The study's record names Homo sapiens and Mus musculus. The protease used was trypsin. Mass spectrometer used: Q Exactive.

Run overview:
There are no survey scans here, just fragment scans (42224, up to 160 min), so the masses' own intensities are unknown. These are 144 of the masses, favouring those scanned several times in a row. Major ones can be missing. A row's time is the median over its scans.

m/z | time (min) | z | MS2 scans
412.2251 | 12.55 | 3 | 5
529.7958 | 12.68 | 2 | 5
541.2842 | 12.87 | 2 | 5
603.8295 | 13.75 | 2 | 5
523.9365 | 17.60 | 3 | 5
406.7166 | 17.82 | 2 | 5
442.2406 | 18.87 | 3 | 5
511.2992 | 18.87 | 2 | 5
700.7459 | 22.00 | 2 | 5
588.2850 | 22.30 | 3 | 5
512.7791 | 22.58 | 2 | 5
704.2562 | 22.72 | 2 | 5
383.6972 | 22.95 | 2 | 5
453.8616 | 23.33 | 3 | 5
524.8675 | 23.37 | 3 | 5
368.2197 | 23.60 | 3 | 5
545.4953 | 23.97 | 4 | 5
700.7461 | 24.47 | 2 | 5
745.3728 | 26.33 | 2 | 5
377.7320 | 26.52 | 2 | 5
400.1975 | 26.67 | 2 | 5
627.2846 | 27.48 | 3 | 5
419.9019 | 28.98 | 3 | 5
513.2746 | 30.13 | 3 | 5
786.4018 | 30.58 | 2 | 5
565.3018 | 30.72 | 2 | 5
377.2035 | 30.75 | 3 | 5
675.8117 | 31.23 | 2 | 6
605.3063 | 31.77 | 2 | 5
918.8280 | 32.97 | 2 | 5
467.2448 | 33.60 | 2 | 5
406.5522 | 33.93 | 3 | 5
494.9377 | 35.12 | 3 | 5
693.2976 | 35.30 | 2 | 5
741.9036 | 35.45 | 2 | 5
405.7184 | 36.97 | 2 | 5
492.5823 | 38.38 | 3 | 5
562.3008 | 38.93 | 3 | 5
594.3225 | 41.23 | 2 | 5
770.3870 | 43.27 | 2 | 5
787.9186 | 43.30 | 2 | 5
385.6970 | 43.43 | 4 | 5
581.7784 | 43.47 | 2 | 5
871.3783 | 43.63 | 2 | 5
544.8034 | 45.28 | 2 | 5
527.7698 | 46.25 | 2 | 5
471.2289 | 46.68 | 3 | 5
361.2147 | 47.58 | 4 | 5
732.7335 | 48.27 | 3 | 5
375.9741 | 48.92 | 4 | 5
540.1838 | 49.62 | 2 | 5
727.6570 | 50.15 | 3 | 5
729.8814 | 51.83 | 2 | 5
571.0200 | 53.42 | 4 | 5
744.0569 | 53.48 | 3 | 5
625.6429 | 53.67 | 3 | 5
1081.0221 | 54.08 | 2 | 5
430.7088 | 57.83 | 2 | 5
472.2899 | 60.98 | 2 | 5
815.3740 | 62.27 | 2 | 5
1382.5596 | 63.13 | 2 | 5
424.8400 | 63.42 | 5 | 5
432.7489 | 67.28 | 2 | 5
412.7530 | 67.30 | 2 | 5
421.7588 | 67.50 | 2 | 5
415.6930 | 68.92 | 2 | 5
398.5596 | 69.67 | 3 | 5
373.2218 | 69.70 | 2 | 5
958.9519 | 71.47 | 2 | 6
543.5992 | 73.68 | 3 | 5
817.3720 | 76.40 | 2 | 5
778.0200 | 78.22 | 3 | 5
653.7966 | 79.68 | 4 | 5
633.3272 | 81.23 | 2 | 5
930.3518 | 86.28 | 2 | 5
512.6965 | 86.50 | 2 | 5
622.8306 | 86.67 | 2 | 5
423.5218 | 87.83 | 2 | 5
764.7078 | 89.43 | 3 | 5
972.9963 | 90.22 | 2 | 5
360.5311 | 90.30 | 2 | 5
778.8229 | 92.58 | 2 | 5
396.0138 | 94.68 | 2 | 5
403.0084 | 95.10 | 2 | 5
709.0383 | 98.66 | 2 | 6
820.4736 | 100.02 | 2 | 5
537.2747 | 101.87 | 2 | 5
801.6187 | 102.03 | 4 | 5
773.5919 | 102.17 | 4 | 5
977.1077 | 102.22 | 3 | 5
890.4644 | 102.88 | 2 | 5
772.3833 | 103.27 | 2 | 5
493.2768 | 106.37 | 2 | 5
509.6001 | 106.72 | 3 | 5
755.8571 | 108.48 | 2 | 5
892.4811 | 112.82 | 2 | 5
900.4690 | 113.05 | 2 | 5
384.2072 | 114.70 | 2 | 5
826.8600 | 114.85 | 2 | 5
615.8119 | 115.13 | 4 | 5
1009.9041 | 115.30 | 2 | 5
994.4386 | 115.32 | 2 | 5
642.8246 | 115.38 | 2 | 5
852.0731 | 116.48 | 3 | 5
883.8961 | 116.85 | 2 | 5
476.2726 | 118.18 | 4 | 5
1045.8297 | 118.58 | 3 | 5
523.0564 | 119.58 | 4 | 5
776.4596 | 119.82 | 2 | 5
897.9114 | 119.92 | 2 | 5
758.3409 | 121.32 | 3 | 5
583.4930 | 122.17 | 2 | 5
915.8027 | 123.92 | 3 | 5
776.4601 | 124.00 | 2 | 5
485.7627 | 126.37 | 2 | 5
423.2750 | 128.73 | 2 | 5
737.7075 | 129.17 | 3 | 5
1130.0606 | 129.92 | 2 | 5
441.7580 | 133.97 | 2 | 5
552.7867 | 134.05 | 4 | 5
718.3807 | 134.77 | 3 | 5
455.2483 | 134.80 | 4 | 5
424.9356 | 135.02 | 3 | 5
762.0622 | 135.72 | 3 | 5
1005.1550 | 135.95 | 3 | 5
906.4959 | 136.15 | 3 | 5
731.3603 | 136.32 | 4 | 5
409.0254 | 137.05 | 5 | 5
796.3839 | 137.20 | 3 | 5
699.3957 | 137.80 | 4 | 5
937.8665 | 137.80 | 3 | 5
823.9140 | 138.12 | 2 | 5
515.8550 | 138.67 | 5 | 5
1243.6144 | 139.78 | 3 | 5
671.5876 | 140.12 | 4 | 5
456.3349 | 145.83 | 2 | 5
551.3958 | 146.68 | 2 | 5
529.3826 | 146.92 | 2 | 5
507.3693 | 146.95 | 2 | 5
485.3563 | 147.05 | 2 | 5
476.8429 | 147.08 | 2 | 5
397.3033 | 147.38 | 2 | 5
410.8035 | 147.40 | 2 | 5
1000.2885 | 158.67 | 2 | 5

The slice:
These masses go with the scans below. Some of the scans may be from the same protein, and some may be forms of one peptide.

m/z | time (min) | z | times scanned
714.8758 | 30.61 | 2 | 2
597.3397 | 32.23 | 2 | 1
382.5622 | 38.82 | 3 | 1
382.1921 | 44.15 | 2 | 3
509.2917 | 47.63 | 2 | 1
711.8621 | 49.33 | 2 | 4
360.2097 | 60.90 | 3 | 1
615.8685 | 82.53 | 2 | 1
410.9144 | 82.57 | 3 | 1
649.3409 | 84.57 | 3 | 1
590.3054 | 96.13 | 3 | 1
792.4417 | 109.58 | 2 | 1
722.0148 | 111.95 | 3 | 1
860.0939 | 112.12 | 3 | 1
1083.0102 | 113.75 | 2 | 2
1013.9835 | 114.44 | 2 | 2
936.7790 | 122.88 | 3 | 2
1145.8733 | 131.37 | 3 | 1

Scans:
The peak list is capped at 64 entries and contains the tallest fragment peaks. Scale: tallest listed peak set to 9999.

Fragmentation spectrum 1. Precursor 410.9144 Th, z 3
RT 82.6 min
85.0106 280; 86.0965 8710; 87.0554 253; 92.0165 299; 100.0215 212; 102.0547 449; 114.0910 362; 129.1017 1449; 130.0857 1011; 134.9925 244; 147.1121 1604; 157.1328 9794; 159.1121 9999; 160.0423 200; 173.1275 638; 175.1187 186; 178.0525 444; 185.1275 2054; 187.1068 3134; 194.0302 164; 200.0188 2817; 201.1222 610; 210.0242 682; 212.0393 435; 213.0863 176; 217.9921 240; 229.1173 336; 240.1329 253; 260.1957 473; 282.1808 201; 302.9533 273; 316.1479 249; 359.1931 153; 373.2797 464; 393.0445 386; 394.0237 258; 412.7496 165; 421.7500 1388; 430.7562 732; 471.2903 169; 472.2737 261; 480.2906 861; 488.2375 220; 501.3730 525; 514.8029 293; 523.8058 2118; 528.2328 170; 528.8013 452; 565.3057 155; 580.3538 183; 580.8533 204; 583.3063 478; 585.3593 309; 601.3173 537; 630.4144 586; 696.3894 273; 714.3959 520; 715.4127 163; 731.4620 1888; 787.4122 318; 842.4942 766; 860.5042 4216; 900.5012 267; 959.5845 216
Shortlist:
1) ALSVETEKLLK: near certain, 99%
Peaks accounted for:
* 86.0965 = Imm-L/I
* 102.0547 = Imm-E
* 129.1017 = y1-H2O
* 130.0857 = y1-NH3
* 147.1121 = y1
* 157.1328 = a2
* 159.1121 = internal-SV-CO
* 173.1275 = internal-LS-CO
* 185.1275 = b2
* 187.1068 = internal-SV
* 201.1222 = internal-LS
* 229.1173 = internal-VE
* 260.1957 = y2
* 316.1479 = internal-SVE
* 359.1931 = internal-TEK
* 373.2797 = y3
* 421.7500 = y7-H2O 2+
* 430.7562 = y7 2+
* 472.2737 = internal-TEKL
* 480.2906 = y8 2+
* 501.3730 = y4
* 514.8029 = y9-H2O 2+
* 523.8058 = y9 2+
* 580.3538 = y10 2+
* 580.8533 = y10 2+ M+1
* 583.3063 = b6-H2O
* 601.3173 = b6
* 630.4144 = y5
* 731.4620 = y6
* 842.4942 = y7-H2O
* 860.5042 = y7

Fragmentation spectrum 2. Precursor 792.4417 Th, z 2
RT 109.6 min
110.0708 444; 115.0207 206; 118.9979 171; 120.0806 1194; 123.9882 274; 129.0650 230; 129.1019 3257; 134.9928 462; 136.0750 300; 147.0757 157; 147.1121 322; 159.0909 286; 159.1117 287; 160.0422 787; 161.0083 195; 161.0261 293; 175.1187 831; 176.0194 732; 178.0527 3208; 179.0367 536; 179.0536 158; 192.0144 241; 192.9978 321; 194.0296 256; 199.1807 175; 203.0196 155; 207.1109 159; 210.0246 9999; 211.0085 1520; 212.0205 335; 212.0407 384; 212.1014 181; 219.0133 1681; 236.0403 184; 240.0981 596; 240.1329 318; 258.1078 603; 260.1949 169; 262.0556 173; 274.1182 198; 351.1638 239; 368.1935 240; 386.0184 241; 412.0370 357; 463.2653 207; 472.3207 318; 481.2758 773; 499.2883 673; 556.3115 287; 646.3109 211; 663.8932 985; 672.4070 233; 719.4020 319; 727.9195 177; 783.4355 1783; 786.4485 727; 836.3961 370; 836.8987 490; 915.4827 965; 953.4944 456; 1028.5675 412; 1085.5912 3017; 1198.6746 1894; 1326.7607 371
Shortlist:
1) EQKLGLENAEALIR: near certain, 99%
Peaks accounted for:
* 175.1187 = y1
* 240.0981 = b2-H2O
* 258.1078 = b2
* 368.1935 = b3-H2O
* 472.3207 = y4
* 481.2758 = b4-H2O
* 499.2883 = b4
* 556.3115 = b5
* 663.8932 = y12 2+
* 672.4070 = y6
* 719.4020 = y13-NH3 2+
* 727.9195 = y13 2+
* 783.4355 = precursor-H2O 2+
* 786.4485 = y7
* 915.4827 = y8
* 1028.5675 = y9
* 1085.5912 = y10
* 1198.6746 = y11
* 1326.7607 = y12

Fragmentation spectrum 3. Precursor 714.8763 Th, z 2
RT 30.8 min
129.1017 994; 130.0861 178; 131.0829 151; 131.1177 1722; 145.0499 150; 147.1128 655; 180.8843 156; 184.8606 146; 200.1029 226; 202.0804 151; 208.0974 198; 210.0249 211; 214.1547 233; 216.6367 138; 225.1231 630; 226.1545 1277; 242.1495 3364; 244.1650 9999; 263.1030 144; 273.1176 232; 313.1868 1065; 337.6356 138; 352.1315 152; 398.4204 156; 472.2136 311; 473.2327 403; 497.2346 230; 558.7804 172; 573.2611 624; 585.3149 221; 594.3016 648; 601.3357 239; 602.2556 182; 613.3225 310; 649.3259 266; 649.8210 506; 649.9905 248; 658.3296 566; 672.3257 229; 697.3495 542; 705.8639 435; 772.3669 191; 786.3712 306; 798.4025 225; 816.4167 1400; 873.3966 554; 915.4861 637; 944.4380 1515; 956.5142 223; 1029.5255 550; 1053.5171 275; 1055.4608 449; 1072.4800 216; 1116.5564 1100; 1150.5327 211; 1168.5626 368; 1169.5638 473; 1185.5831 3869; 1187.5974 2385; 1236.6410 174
Shortlist:
1) LQASNVTNKNDPK: near certain, 99%
Peaks accounted for:
* 129.1017 = y1-H2O
* 130.0861 = y1-NH3
* 147.1128 = y1
* 200.1029 = internal-QA
* 202.0804 = internal-SN
* 214.1547 = a2
* 225.1231 = b2-NH3
* 226.1545 = y2-H2O
* 242.1495 = b2
* 244.1650 = y2
* 273.1176 = internal-ASN
* 313.1868 = b3
* 472.2136 = internal-NKND
* 473.2327 = y4
* 497.2346 = b5-NH3
* 558.7804 = y10 2+
* 594.3016 = y11 2+
* 601.3357 = y5
* 613.3225 = b6
* 649.3259 = y12-H2O 2+
* 649.8210 = y12-NH3 2+
* 658.3296 = y12 2+
* 697.3495 = b7-NH3
* 705.8639 = precursor-H2O 2+
* 798.4025 = y7-H2O
* 816.4167 = y7
* 915.4861 = y8
* 956.5142 = b9
* 1029.5255 = y9
* 1053.5171 = b10-NH3
* 1116.5564 = y10
* 1168.5626 = b11-NH3
* 1169.5638 = b11-NH3 M+1
* 1185.5831 = b11
* 1187.5974 = y11

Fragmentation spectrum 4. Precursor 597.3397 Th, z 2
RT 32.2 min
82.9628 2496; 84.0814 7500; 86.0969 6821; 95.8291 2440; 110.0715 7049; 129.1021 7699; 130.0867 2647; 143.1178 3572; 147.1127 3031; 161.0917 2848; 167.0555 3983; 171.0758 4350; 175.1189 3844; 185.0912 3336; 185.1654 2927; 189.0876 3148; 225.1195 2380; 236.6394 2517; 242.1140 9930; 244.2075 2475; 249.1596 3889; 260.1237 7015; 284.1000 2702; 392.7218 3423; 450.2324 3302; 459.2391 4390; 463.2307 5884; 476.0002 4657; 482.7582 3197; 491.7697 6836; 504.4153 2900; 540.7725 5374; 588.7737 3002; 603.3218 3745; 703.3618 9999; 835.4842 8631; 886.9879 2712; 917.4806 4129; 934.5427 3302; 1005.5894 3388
Shortlist:
1) STAVTTSSAKIK: very likely, 90%
Peaks accounted for:
* 84.0814 = Imm-K-NH3
* 86.0969 = Imm-L/I
* 129.1021 = y1-H2O
* 130.0867 = y1-NH3
* 147.1127 = y1
* 161.0917 = a2
* 171.0758 = b2-H2O
* 189.0876 = b2
* 242.1140 = b3-H2O
* 260.1237 = b3
* 835.4842 = y8
* 934.5427 = y9
* 1005.5894 = y10

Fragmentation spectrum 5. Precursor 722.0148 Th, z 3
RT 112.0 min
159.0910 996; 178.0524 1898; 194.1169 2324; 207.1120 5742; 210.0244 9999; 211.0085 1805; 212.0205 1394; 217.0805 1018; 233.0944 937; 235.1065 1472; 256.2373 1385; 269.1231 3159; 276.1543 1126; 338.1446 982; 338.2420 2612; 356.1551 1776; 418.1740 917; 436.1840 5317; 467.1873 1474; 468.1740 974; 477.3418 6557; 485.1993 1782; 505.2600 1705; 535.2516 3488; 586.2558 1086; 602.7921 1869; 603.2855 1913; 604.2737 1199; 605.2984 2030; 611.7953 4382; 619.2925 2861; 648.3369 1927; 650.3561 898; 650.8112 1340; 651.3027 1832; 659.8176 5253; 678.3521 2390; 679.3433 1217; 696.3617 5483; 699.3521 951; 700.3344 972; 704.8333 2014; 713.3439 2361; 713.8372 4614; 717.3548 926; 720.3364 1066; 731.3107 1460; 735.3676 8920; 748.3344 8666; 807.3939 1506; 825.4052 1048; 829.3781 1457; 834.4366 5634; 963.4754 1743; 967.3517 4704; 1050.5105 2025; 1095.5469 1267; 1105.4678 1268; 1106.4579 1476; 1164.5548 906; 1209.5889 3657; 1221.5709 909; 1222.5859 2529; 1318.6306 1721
Shortlist:
1) MTANSVLEPGNSEVSLVC[Carbamidomethyl]EK: near certain, 99%
Peaks accounted for:
* 233.0944 = b2
* 269.1231 = internal-PGN
* 276.1543 = y2
* 356.1551 = internal-PGNS
* 418.1740 = b4
* 436.1840 = y3
* 485.1993 = internal-PGNSE
* 535.2516 = y4
* 604.2737 = b6
* 648.3369 = y5
* 650.8112 = y12-H2O 2+
* 651.3027 = y12-NH3 2+
* 659.8176 = y12 2+
* 699.3521 = b7-H2O
* 700.3344 = b7-NH3
* 717.3548 = b7
* 735.3676 = y6
* 829.3781 = b8-NH3
* 834.4366 = y7
* 963.4754 = y8
* 1050.5105 = y9
* 1164.5548 = y10
* 1221.5709 = y11
* 1318.6306 = y12

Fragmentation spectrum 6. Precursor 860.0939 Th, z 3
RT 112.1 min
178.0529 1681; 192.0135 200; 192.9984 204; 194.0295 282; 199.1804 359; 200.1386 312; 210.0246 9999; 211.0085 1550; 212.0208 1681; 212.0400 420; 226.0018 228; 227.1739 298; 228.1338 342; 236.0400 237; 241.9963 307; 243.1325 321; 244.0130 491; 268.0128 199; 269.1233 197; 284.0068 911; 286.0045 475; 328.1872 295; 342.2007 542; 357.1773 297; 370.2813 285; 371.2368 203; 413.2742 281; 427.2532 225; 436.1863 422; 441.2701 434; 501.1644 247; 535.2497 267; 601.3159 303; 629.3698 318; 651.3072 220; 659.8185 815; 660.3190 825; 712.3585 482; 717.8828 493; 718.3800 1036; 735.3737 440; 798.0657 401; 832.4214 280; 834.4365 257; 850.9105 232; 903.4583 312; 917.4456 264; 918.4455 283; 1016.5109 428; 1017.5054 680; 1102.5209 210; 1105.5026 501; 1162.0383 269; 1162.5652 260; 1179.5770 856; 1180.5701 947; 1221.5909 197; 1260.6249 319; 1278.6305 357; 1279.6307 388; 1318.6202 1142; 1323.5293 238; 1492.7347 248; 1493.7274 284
Shortlist:
1) NLGKMTANSVLEPGNSEVSLVC[Carbamidomethyl]EK via the M+2 peak: likely, 70%
2) NLGKMTAN[Deamidated]SVLEPGNSEVSLVC[Carbamidomethyl]EK via the M+1 peak: long shot, 20%
Peaks accounted for under the best match:
* 200.1386 = a2
* 228.1338 = b2
* 436.1863 = y3
* 535.2497 = y4
* 651.3072 = y12-NH3 2+
* 659.8185 = y12 2+
* 660.3190 = y12 2+ M+1
* 735.3737 = y6
* 834.4365 = y7
* 917.4456 = b9
* 918.4455 = b9 M+1
* 1016.5109 = b10
* 1017.5054 = b10 M+1
* 1221.5909 = y11
* 1318.6202 = y12

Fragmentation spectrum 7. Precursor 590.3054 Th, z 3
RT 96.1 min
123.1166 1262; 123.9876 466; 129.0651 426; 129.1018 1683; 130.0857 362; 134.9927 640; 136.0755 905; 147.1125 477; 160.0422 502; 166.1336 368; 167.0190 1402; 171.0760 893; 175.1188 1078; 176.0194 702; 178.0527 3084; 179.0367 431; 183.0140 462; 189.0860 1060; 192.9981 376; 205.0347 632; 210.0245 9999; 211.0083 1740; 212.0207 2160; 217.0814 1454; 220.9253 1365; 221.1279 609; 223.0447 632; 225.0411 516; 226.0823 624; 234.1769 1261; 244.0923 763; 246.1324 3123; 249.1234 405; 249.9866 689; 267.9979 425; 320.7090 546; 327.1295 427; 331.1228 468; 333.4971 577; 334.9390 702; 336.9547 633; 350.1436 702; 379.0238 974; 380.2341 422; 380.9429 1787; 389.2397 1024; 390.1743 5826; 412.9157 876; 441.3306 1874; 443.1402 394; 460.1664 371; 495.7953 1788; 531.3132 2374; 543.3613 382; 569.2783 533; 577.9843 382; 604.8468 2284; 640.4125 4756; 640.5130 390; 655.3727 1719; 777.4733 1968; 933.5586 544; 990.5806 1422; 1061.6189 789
Shortlist:
1) TDNETFAGGVHPAIALR: near certain, 99%
Peaks accounted for:
* 175.1188 = y1
* 189.0860 = a2
* 217.0814 = b2
* 320.7090 = y6 2+
* 331.1228 = b3
* 389.2397 = y7 2+
* 443.1402 = b4-NH3
* 460.1664 = b4
* 495.7953 = y10 2+
* 531.3132 = y11 2+
* 543.3613 = y5
* 604.8468 = y12 2+
* 640.4125 = y6
* 655.3727 = y13 2+
* 777.4733 = y7
* 933.5586 = y9
* 990.5806 = y10
* 1061.6189 = y11

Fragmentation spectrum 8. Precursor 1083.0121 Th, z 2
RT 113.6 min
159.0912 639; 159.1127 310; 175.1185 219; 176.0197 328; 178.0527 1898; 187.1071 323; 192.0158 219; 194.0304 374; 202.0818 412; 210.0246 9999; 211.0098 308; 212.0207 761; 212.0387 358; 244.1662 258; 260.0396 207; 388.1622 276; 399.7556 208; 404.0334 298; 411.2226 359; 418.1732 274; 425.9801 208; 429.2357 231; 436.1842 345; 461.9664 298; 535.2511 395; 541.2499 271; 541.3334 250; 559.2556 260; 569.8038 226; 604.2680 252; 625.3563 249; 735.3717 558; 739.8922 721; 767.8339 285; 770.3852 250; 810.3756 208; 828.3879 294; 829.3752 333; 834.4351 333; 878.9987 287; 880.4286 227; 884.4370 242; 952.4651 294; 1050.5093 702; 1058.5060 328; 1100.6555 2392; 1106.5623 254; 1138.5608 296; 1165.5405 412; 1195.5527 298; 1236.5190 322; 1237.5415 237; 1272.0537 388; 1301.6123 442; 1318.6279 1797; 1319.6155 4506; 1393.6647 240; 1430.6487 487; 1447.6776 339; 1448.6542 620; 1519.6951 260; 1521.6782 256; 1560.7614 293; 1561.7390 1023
Against scan 5, the neutral mass is about 0.99 Da heavier. Recurring here: that scan's b4, b6, y3, y4, y6, y7 and y9. Shifted by that mass: scan 5's y10 to 1165.5405, y12 to 1319.6155.
Shortlist:
1) MTANSVLEPGN[Deamidated]SEVSLVC[Carbamidomethyl]EK: near certain, 98%
Peaks accounted for:
* 418.1732 = b4
* 429.2357 = internal-SVLE
* 436.1842 = y3
* 535.2511 = y4
* 604.2680 = b6
* 735.3717 = y6
* 828.3879 = b8-H2O
* 829.3752 = b8-NH3
* 834.4351 = y7
* 1050.5093 = y9
* 1165.5405 = y10
* 1301.6123 = y12-H2O
* 1319.6155 = y12
* 1430.6487 = b14
* 1448.6542 = y13
* 1561.7390 = y14

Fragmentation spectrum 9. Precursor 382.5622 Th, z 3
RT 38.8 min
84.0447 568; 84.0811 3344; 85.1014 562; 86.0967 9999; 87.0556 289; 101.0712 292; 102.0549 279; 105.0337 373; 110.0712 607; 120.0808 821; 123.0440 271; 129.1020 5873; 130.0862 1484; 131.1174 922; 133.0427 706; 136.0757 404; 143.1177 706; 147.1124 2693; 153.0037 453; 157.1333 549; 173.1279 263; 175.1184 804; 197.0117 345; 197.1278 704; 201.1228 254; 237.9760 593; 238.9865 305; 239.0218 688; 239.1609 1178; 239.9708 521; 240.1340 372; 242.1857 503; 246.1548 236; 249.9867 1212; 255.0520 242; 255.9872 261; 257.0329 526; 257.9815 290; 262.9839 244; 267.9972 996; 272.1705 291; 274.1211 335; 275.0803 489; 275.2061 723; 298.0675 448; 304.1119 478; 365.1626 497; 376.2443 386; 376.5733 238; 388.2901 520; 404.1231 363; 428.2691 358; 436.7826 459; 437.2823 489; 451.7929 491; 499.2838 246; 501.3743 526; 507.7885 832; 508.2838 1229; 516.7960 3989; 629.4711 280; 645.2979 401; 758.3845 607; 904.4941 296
Shortlist:
1) LC[Carbamidomethyl]NEKLLKK: near certain, 99%
Peaks accounted for:
* 84.0447 = Imm-E-H2O
* 84.0811 = Imm-K-NH3
* 86.0967 = Imm-L/I
* 87.0556 = Imm-N
* 102.0549 = Imm-E
* 129.1020 = y1-H2O
* 130.0862 = y1-NH3
* 133.0427 = Imm-C(cam)
* 147.1124 = y1
* 242.1857 = internal-KL
* 274.1211 = b2
* 275.0803 = internal-C[Carbamidomethyl]N
* 275.2061 = y2
* 388.2901 = y3
* 404.1231 = internal-C[Carbamidomethyl]NE
* 428.2691 = y7-NH3 2+
* 436.7826 = y7 2+
* 437.2823 = y7 2+ M+1
* 501.3743 = y4
* 507.7885 = y8-H2O 2+
* 508.2838 = y8-NH3 2+
* 516.7960 = y8 2+
* 629.4711 = y5
* 645.2979 = b5
* 758.3845 = b6

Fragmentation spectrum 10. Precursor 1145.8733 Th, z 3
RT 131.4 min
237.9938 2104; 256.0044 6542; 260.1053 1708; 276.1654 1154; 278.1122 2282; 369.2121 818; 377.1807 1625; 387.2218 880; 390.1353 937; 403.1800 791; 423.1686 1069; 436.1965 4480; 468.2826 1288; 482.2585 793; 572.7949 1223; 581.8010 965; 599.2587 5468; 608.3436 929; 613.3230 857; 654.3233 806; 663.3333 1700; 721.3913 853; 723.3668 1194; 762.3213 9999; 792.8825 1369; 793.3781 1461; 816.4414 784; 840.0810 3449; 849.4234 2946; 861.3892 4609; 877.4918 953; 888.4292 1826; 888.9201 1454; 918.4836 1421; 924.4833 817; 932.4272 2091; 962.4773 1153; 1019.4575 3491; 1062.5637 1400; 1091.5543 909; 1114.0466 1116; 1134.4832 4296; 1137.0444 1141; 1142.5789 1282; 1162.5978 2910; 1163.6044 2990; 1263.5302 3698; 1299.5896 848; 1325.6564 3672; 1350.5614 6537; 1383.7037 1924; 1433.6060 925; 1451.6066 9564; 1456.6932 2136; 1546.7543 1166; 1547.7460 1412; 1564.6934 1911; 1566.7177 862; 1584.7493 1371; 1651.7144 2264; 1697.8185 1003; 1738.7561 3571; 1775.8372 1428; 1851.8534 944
Shortlist:
1) ATLTVDKSSSTAYMQLSSLTSEDSAVYYC[Carbamidomethyl]TR: near certain, 99%
Peaks accounted for:
* 260.1053 = internal-MQ
* 276.1654 = y2
* 369.2121 = b4-H2O
* 387.2218 = b4
* 423.1686 = internal-YMQ
* 436.1965 = y3
* 468.2826 = b5-H2O
* 572.7949 = b12-H2O 2+
* 581.8010 = b12 2+
* 599.2587 = y4
* 654.3233 = b13-H2O 2+
* 663.3333 = b13 2+
* 762.3213 = y5
* 792.8825 = b15 2+
* 793.3781 = b15 2+ M+1
* 816.4414 = b8
* 849.4234 = b16 2+
* 861.3892 = y6
* 932.4272 = y7
* 1019.4575 = y8
* 1091.5543 = b11
* 1134.4832 = y9
* 1162.5978 = b12
* 1163.6044 = b12 M+1
* 1263.5302 = y10
* 1325.6564 = b13
* 1350.5614 = y11
* 1433.6060 = y12-H2O
* 1451.6066 = y12
* 1456.6932 = b14
* 1564.6934 = y13
* 1584.7493 = b15
* 1651.7144 = y14
* 1697.8185 = b16
* 1738.7561 = y15
* 1851.8534 = y16

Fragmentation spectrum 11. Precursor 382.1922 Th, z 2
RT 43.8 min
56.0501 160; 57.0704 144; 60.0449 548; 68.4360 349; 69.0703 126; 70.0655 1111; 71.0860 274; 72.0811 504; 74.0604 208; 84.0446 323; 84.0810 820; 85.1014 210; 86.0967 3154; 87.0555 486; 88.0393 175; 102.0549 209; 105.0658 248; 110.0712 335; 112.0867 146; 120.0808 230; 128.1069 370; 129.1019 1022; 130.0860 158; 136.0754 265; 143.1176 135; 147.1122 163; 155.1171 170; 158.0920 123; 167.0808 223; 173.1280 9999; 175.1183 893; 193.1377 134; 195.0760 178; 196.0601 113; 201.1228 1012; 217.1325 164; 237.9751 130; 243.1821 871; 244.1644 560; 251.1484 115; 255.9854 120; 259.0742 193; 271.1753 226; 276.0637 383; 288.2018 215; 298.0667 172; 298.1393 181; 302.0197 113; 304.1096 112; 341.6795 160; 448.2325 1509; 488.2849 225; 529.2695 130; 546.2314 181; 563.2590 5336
Shortlist: no confident match

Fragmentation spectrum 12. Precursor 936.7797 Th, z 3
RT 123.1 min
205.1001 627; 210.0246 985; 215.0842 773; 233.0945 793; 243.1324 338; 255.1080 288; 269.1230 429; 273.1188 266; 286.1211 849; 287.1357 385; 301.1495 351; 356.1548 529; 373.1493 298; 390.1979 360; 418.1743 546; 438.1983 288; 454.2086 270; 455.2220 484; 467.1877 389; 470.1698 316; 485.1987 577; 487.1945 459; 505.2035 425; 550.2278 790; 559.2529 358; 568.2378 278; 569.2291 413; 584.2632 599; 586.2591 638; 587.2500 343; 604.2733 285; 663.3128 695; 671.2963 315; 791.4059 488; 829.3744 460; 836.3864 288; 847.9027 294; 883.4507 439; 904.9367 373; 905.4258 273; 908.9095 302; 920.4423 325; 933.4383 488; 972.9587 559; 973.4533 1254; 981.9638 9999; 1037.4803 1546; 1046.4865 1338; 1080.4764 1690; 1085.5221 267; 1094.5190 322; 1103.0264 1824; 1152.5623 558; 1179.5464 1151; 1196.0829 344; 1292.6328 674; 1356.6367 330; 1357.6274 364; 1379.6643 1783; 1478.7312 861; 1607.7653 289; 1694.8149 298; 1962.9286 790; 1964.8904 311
Relative to scan 5, this peptide measures about 644.29 Da heavier. The peaks in common include scan 5's b2, b4 and b6. Moved by the same mass: scan 5's y2 to 920.4423 (y7 here), y3 to 1080.4764 (y8 here), y4 to 1179.5464 (y9 here), y5 to 1292.6328 (y10 here), y6 to 1379.6643 (y11 here).
Shortlist:
1) MTANSVLEPGNSEVSLVC[Carbamidomethyl]EKLC[Carbamidomethyl]NEK: near certain, 99%
Peaks accounted for:
* 205.1001 = a2
* 215.0842 = b2-H2O
* 233.0945 = b2
* 243.1324 = internal-LE
* 255.1080 = internal-ANS-H2O
* 269.1230 = internal-PGN
* 273.1188 = internal-ANS
* 286.1211 = b3-H2O
* 287.1357 = internal-TAN
* 301.1495 = internal-NSV
* 356.1548 = internal-PGNS
* 390.1979 = y3
* 418.1743 = b4
* 485.1987 = internal-PGNSE
* 487.1945 = b5-H2O
* 505.2035 = b5
* 550.2278 = y4
* 584.2632 = internal-PGNSEV
* 586.2591 = b6-H2O
* 587.2500 = b6-NH3
* 604.2733 = b6
* 663.3128 = y5
* 791.4059 = y6
* 829.3744 = b8-NH3
* 847.9027 = y14 2+
* 920.4423 = y7
* 933.4383 = y16 2+
* 972.9587 = y17-H2O 2+
* 973.4533 = y17-NH3 2+
* 981.9638 = y17 2+
* 1037.4803 = y18-H2O 2+
* 1046.4865 = y18 2+
* 1080.4764 = y8
* 1094.5190 = y19-NH3 2+
* 1103.0264 = y19 2+
* 1152.5623 = y20 2+
* 1179.5464 = y9
* 1196.0829 = y21 2+
* 1292.6328 = y10
* 1379.6643 = y11
* 1478.7312 = y12
* 1607.7653 = y13
* 1694.8149 = y14
* 1962.9286 = y17

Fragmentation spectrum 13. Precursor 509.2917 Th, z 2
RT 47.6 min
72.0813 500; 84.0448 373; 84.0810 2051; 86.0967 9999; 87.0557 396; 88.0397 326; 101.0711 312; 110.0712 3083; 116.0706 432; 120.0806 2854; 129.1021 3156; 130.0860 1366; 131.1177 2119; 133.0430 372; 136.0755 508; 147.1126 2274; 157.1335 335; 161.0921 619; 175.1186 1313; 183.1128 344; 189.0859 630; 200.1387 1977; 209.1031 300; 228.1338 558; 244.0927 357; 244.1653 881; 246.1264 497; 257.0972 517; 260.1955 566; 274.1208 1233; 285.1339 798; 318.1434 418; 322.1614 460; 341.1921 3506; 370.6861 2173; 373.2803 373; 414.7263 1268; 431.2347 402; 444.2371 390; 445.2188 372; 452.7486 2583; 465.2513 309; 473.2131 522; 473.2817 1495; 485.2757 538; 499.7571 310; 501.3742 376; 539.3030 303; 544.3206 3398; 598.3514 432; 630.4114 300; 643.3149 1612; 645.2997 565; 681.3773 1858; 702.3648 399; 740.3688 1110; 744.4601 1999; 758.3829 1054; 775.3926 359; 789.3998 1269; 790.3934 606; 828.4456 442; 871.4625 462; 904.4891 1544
Relative to scan 9, this peptide measures about 128.10 Da lighter. Recurring here: scan 9's b2, b5, b6 and y1. Shifted by that mass, divided by the ion's charge: that scan's y3 to 260.1955 (y2 here), y4 to 373.2803 (y3 here), y5 to 501.3742 (y4 here), y8 2+ to 452.7486 (y7 2+ here).
Shortlist:
1) LC[Carbamidomethyl]NEKLLK: near certain, 99%
Peaks accounted for:
* 84.0448 = Imm-E-H2O
* 84.0810 = Imm-K-NH3
* 86.0967 = Imm-L/I
* 87.0557 = Imm-N
* 129.1021 = y1-H2O
* 130.0860 = y1-NH3
* 133.0430 = Imm-C(cam)
* 147.1126 = y1
* 246.1264 = a2
* 260.1955 = y2
* 274.1208 = b2
* 370.6861 = b6-H2O 2+
* 373.2803 = y3
* 444.2371 = y7-NH3 2+
* 452.7486 = y7 2+
* 501.3742 = y4
* 630.4114 = y5
* 645.2997 = b5
* 740.3688 = b6-H2O
* 744.4601 = y6
* 758.3829 = b6
* 871.4625 = b7
* 904.4891 = y7

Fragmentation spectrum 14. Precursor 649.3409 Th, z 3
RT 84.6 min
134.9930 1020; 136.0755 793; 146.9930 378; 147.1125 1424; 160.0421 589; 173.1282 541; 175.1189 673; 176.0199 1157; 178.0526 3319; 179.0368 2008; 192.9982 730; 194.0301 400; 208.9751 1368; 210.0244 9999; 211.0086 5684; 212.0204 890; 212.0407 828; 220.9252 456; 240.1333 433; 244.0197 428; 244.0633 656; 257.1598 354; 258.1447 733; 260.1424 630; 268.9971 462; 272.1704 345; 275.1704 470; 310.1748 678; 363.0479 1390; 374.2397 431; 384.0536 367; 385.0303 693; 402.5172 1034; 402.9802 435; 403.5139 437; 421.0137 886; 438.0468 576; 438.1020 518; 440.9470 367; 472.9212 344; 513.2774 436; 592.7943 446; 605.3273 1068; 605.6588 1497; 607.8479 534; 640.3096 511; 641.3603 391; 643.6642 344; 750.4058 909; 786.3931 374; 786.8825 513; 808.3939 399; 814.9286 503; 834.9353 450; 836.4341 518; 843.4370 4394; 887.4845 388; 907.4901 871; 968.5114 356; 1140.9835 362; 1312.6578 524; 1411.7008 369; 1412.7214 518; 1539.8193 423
Shortlist:
1) IFITMMSKSVRMM[Oxidation]LNK: toss-up, 45%
2) IFITMMSKSVRM[Oxidation]MLNK: long shot, 25%
3) other: long shot, 30%
Peaks accounted for under the best match:
* 147.1125 = y1
* 374.2397 = b3
* 605.3273 = y10 2+
* 643.6642 = precursor-NH3 3+
* 786.8825 = b13 2+
* 834.9353 = b14-NH3 2+
* 843.4370 = b14 2+
* 907.4901 = y7

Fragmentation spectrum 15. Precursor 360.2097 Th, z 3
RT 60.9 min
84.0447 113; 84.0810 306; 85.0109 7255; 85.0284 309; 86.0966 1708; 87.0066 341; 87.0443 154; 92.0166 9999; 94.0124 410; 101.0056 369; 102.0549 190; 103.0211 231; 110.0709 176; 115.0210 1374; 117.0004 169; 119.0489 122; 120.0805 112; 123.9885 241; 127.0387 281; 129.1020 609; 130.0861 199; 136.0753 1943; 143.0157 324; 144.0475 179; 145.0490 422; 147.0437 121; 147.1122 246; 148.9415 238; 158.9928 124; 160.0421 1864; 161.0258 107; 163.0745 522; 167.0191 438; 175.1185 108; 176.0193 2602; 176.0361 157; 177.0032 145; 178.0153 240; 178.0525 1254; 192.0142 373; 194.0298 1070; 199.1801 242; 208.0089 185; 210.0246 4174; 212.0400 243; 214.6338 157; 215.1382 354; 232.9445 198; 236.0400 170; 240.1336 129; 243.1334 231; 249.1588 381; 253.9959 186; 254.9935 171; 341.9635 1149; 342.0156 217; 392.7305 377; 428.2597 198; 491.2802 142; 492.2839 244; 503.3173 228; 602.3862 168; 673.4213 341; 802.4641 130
Shortlist:
1) YLEAVEKVK: very likely, 90%
Peaks accounted for:
* 84.0447 = Imm-E-H2O
* 84.0810 = Imm-K-NH3
* 86.0966 = Imm-L/I
* 102.0549 = Imm-E
* 129.1020 = y1-H2O
* 130.0861 = y1-NH3
* 136.0753 = Imm-Y
* 147.1122 = y1
* 249.1588 = a2
* 392.7305 = y7-H2O 2+
* 503.3173 = y4
* 602.3862 = y5
* 673.4213 = y6
* 802.4641 = y7

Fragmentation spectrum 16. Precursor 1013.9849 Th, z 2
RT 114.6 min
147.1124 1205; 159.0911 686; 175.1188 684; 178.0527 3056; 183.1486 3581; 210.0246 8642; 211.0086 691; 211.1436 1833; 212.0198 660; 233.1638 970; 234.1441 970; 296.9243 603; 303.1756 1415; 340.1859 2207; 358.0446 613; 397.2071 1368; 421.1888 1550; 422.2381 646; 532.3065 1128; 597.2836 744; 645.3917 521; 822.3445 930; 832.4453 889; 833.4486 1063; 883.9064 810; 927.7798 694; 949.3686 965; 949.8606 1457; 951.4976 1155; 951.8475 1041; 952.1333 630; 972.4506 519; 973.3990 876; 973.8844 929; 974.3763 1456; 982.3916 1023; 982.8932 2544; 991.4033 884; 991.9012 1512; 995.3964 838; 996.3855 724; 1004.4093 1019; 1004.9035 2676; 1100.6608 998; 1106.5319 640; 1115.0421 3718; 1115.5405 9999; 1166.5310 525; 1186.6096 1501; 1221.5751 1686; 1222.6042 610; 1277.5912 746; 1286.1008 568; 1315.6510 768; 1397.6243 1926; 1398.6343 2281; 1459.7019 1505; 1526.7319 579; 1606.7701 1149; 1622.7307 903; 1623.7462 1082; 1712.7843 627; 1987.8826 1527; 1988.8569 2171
Shortlist:
1) FLC[Carbamidomethyl]FGSEGGTYYIKEQK: very likely, 90%
Peaks accounted for:
* 147.1124 = y1
* 233.1638 = a2
* 421.1888 = b3
* 532.3065 = y4
* 645.3917 = y5
* 883.9064 = y15 2+
* 1186.6096 = y10
* 1315.6510 = y11
* 1459.7019 = y13
* 1606.7701 = y14
* 1623.7462 = b14

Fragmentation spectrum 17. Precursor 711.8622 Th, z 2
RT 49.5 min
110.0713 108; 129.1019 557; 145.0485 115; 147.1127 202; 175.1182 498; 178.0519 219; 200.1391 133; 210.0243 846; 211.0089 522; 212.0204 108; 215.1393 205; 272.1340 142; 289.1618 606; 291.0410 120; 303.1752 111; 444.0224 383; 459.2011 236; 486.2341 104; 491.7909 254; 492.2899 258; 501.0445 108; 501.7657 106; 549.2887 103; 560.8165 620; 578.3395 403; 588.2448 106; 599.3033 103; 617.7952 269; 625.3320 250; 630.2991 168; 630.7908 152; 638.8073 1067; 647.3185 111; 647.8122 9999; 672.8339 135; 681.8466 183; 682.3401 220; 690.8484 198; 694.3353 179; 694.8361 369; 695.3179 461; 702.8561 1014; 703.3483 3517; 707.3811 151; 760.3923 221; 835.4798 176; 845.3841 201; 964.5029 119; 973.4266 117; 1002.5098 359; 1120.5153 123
Shortlist:
1) [Acetyl]-MEREKEQFRK: near certain, 99%
Peaks accounted for:
* 129.1019 = y1-H2O
* 147.1127 = y1
* 459.2011 = b3
* 560.8165 = y8 2+
* 578.3395 = y4
* 588.2448 = b4
* 625.3320 = y9 2+
* 630.2991 = b9-NH3 2+
* 638.8073 = b9 2+
* 702.8561 = precursor-H2O 2+
* 703.3483 = precursor-NH3 2+
* 707.3811 = y5
* 835.4798 = y6
* 845.3841 = b6
* 964.5029 = y7
* 973.4266 = b7
* 1120.5153 = b8

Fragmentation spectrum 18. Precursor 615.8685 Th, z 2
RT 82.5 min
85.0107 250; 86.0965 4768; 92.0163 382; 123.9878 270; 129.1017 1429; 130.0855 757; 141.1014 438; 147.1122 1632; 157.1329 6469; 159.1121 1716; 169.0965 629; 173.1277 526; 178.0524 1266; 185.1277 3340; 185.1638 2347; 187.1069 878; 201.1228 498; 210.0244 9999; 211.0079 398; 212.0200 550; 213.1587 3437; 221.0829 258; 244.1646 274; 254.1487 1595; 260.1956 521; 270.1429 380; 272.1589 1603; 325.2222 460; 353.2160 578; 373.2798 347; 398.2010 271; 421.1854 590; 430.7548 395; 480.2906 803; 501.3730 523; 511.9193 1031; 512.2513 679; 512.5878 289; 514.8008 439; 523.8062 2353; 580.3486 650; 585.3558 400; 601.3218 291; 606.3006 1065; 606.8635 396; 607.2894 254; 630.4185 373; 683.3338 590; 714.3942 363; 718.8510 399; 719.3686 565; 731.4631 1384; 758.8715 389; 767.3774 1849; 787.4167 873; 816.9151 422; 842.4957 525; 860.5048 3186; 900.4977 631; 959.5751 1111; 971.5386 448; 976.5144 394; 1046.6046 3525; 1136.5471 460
Same neutral mass as scan 1, at another charge and at about the same time. Shared peaks include scan 1's y4, y5, y6, y7, y7 2+, y8 2+, y9 2+ and y10 2+.
Shortlist:
1) ALSVETEKLLK: near certain, 99%
Peaks accounted for:
* 86.0965 = Imm-L/I
* 129.1017 = y1-H2O
* 130.0855 = y1-NH3
* 147.1122 = y1
* 157.1329 = a2
* 159.1121 = internal-SV-CO
* 169.0965 = internal-SV-H2O
* 173.1277 = internal-LS-CO
* 185.1277 = b2
* 187.1069 = internal-SV
* 201.1228 = internal-LS
* 244.1646 = a3
* 254.1487 = b3-H2O
* 260.1956 = y2
* 272.1589 = b3
* 353.2160 = b4-H2O
* 373.2798 = y3
* 430.7548 = y7 2+
* 480.2906 = y8 2+
* 501.3730 = y4
* 514.8008 = y9-H2O 2+
* 523.8062 = y9 2+
* 580.3486 = y10 2+
* 601.3218 = b6
* 606.8635 = precursor-H2O 2+
* 630.4185 = y5
* 731.4631 = y6
* 842.4957 = y7-H2O
* 860.5048 = y7
* 959.5751 = y8
* 971.5386 = b9
* 1046.6046 = y9

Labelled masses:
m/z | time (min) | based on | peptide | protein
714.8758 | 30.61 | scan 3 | LQASNVTNKNDPK | RALY
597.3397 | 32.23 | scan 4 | STAVTTSSAKIK | RALY
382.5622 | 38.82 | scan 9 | LC[Carbamidomethyl]NEKLLKK | RO60
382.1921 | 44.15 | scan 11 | unknown | -
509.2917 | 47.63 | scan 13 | LC[Carbamidomethyl]NEKLLK | RO60
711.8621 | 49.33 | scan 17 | [Acetyl]-MEREKEQFRK | Hnrnpa2b1 (or a close relative)
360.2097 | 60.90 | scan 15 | YLEAVEKVK | RO60
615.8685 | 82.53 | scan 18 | ALSVETEKLLK | RO60
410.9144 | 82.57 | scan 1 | ALSVETEKLLK | RO60
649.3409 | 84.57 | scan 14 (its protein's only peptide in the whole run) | IFITMMSKSVRMM[Oxidation]LNK (only a guess) | CYP4Z2P, if the peptide is right (rests on one peptide)
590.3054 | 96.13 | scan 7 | TDNETFAGGVHPAIALR | RO60
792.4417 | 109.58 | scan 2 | EQKLGLENAEALIR | RO60
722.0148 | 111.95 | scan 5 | MTANSVLEPGNSEVSLVC[Carbamidomethyl]EK | RO60
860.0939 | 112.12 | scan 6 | NLGKMTANSVLEPGNSEVSLVC[Carbamidomethyl]EK via the M+2 peak (uncertain) | RO60
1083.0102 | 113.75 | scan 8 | MTANSVLEPGN[Deamidated]SEVSLVC[Carbamidomethyl]EK | RO60
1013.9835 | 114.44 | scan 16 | FLC[Carbamidomethyl]FGSEGGTYYIKEQK | RO60
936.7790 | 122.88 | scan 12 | MTANSVLEPGNSEVSLVC[Carbamidomethyl]EKLC[Carbamidomethyl]NEK | RO60
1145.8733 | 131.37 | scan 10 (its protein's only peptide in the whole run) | ATLTVDKSSSTAYMQLSSLTSEDSAVYYC[Carbamidomethyl]TR | IgA heavy chain VDJ region (X5J5G5) (rests on one peptide)

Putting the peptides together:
- Scans 1, 2, 5, 6, 7, 8, 9, 12, 13, 15, 16 and 18: 10 peptides of RNA-binding protein RO60 (RO60, P10155). These scans cover residues 36-63, 217-236, 284-316 and 468-484 of its 538 residues.
- Scans 3 and 4: 2 peptides of RNA-binding protein Raly (RALY, Q9UKM9). These scans cover residues 5-17 and 170-181 of its 306 residues.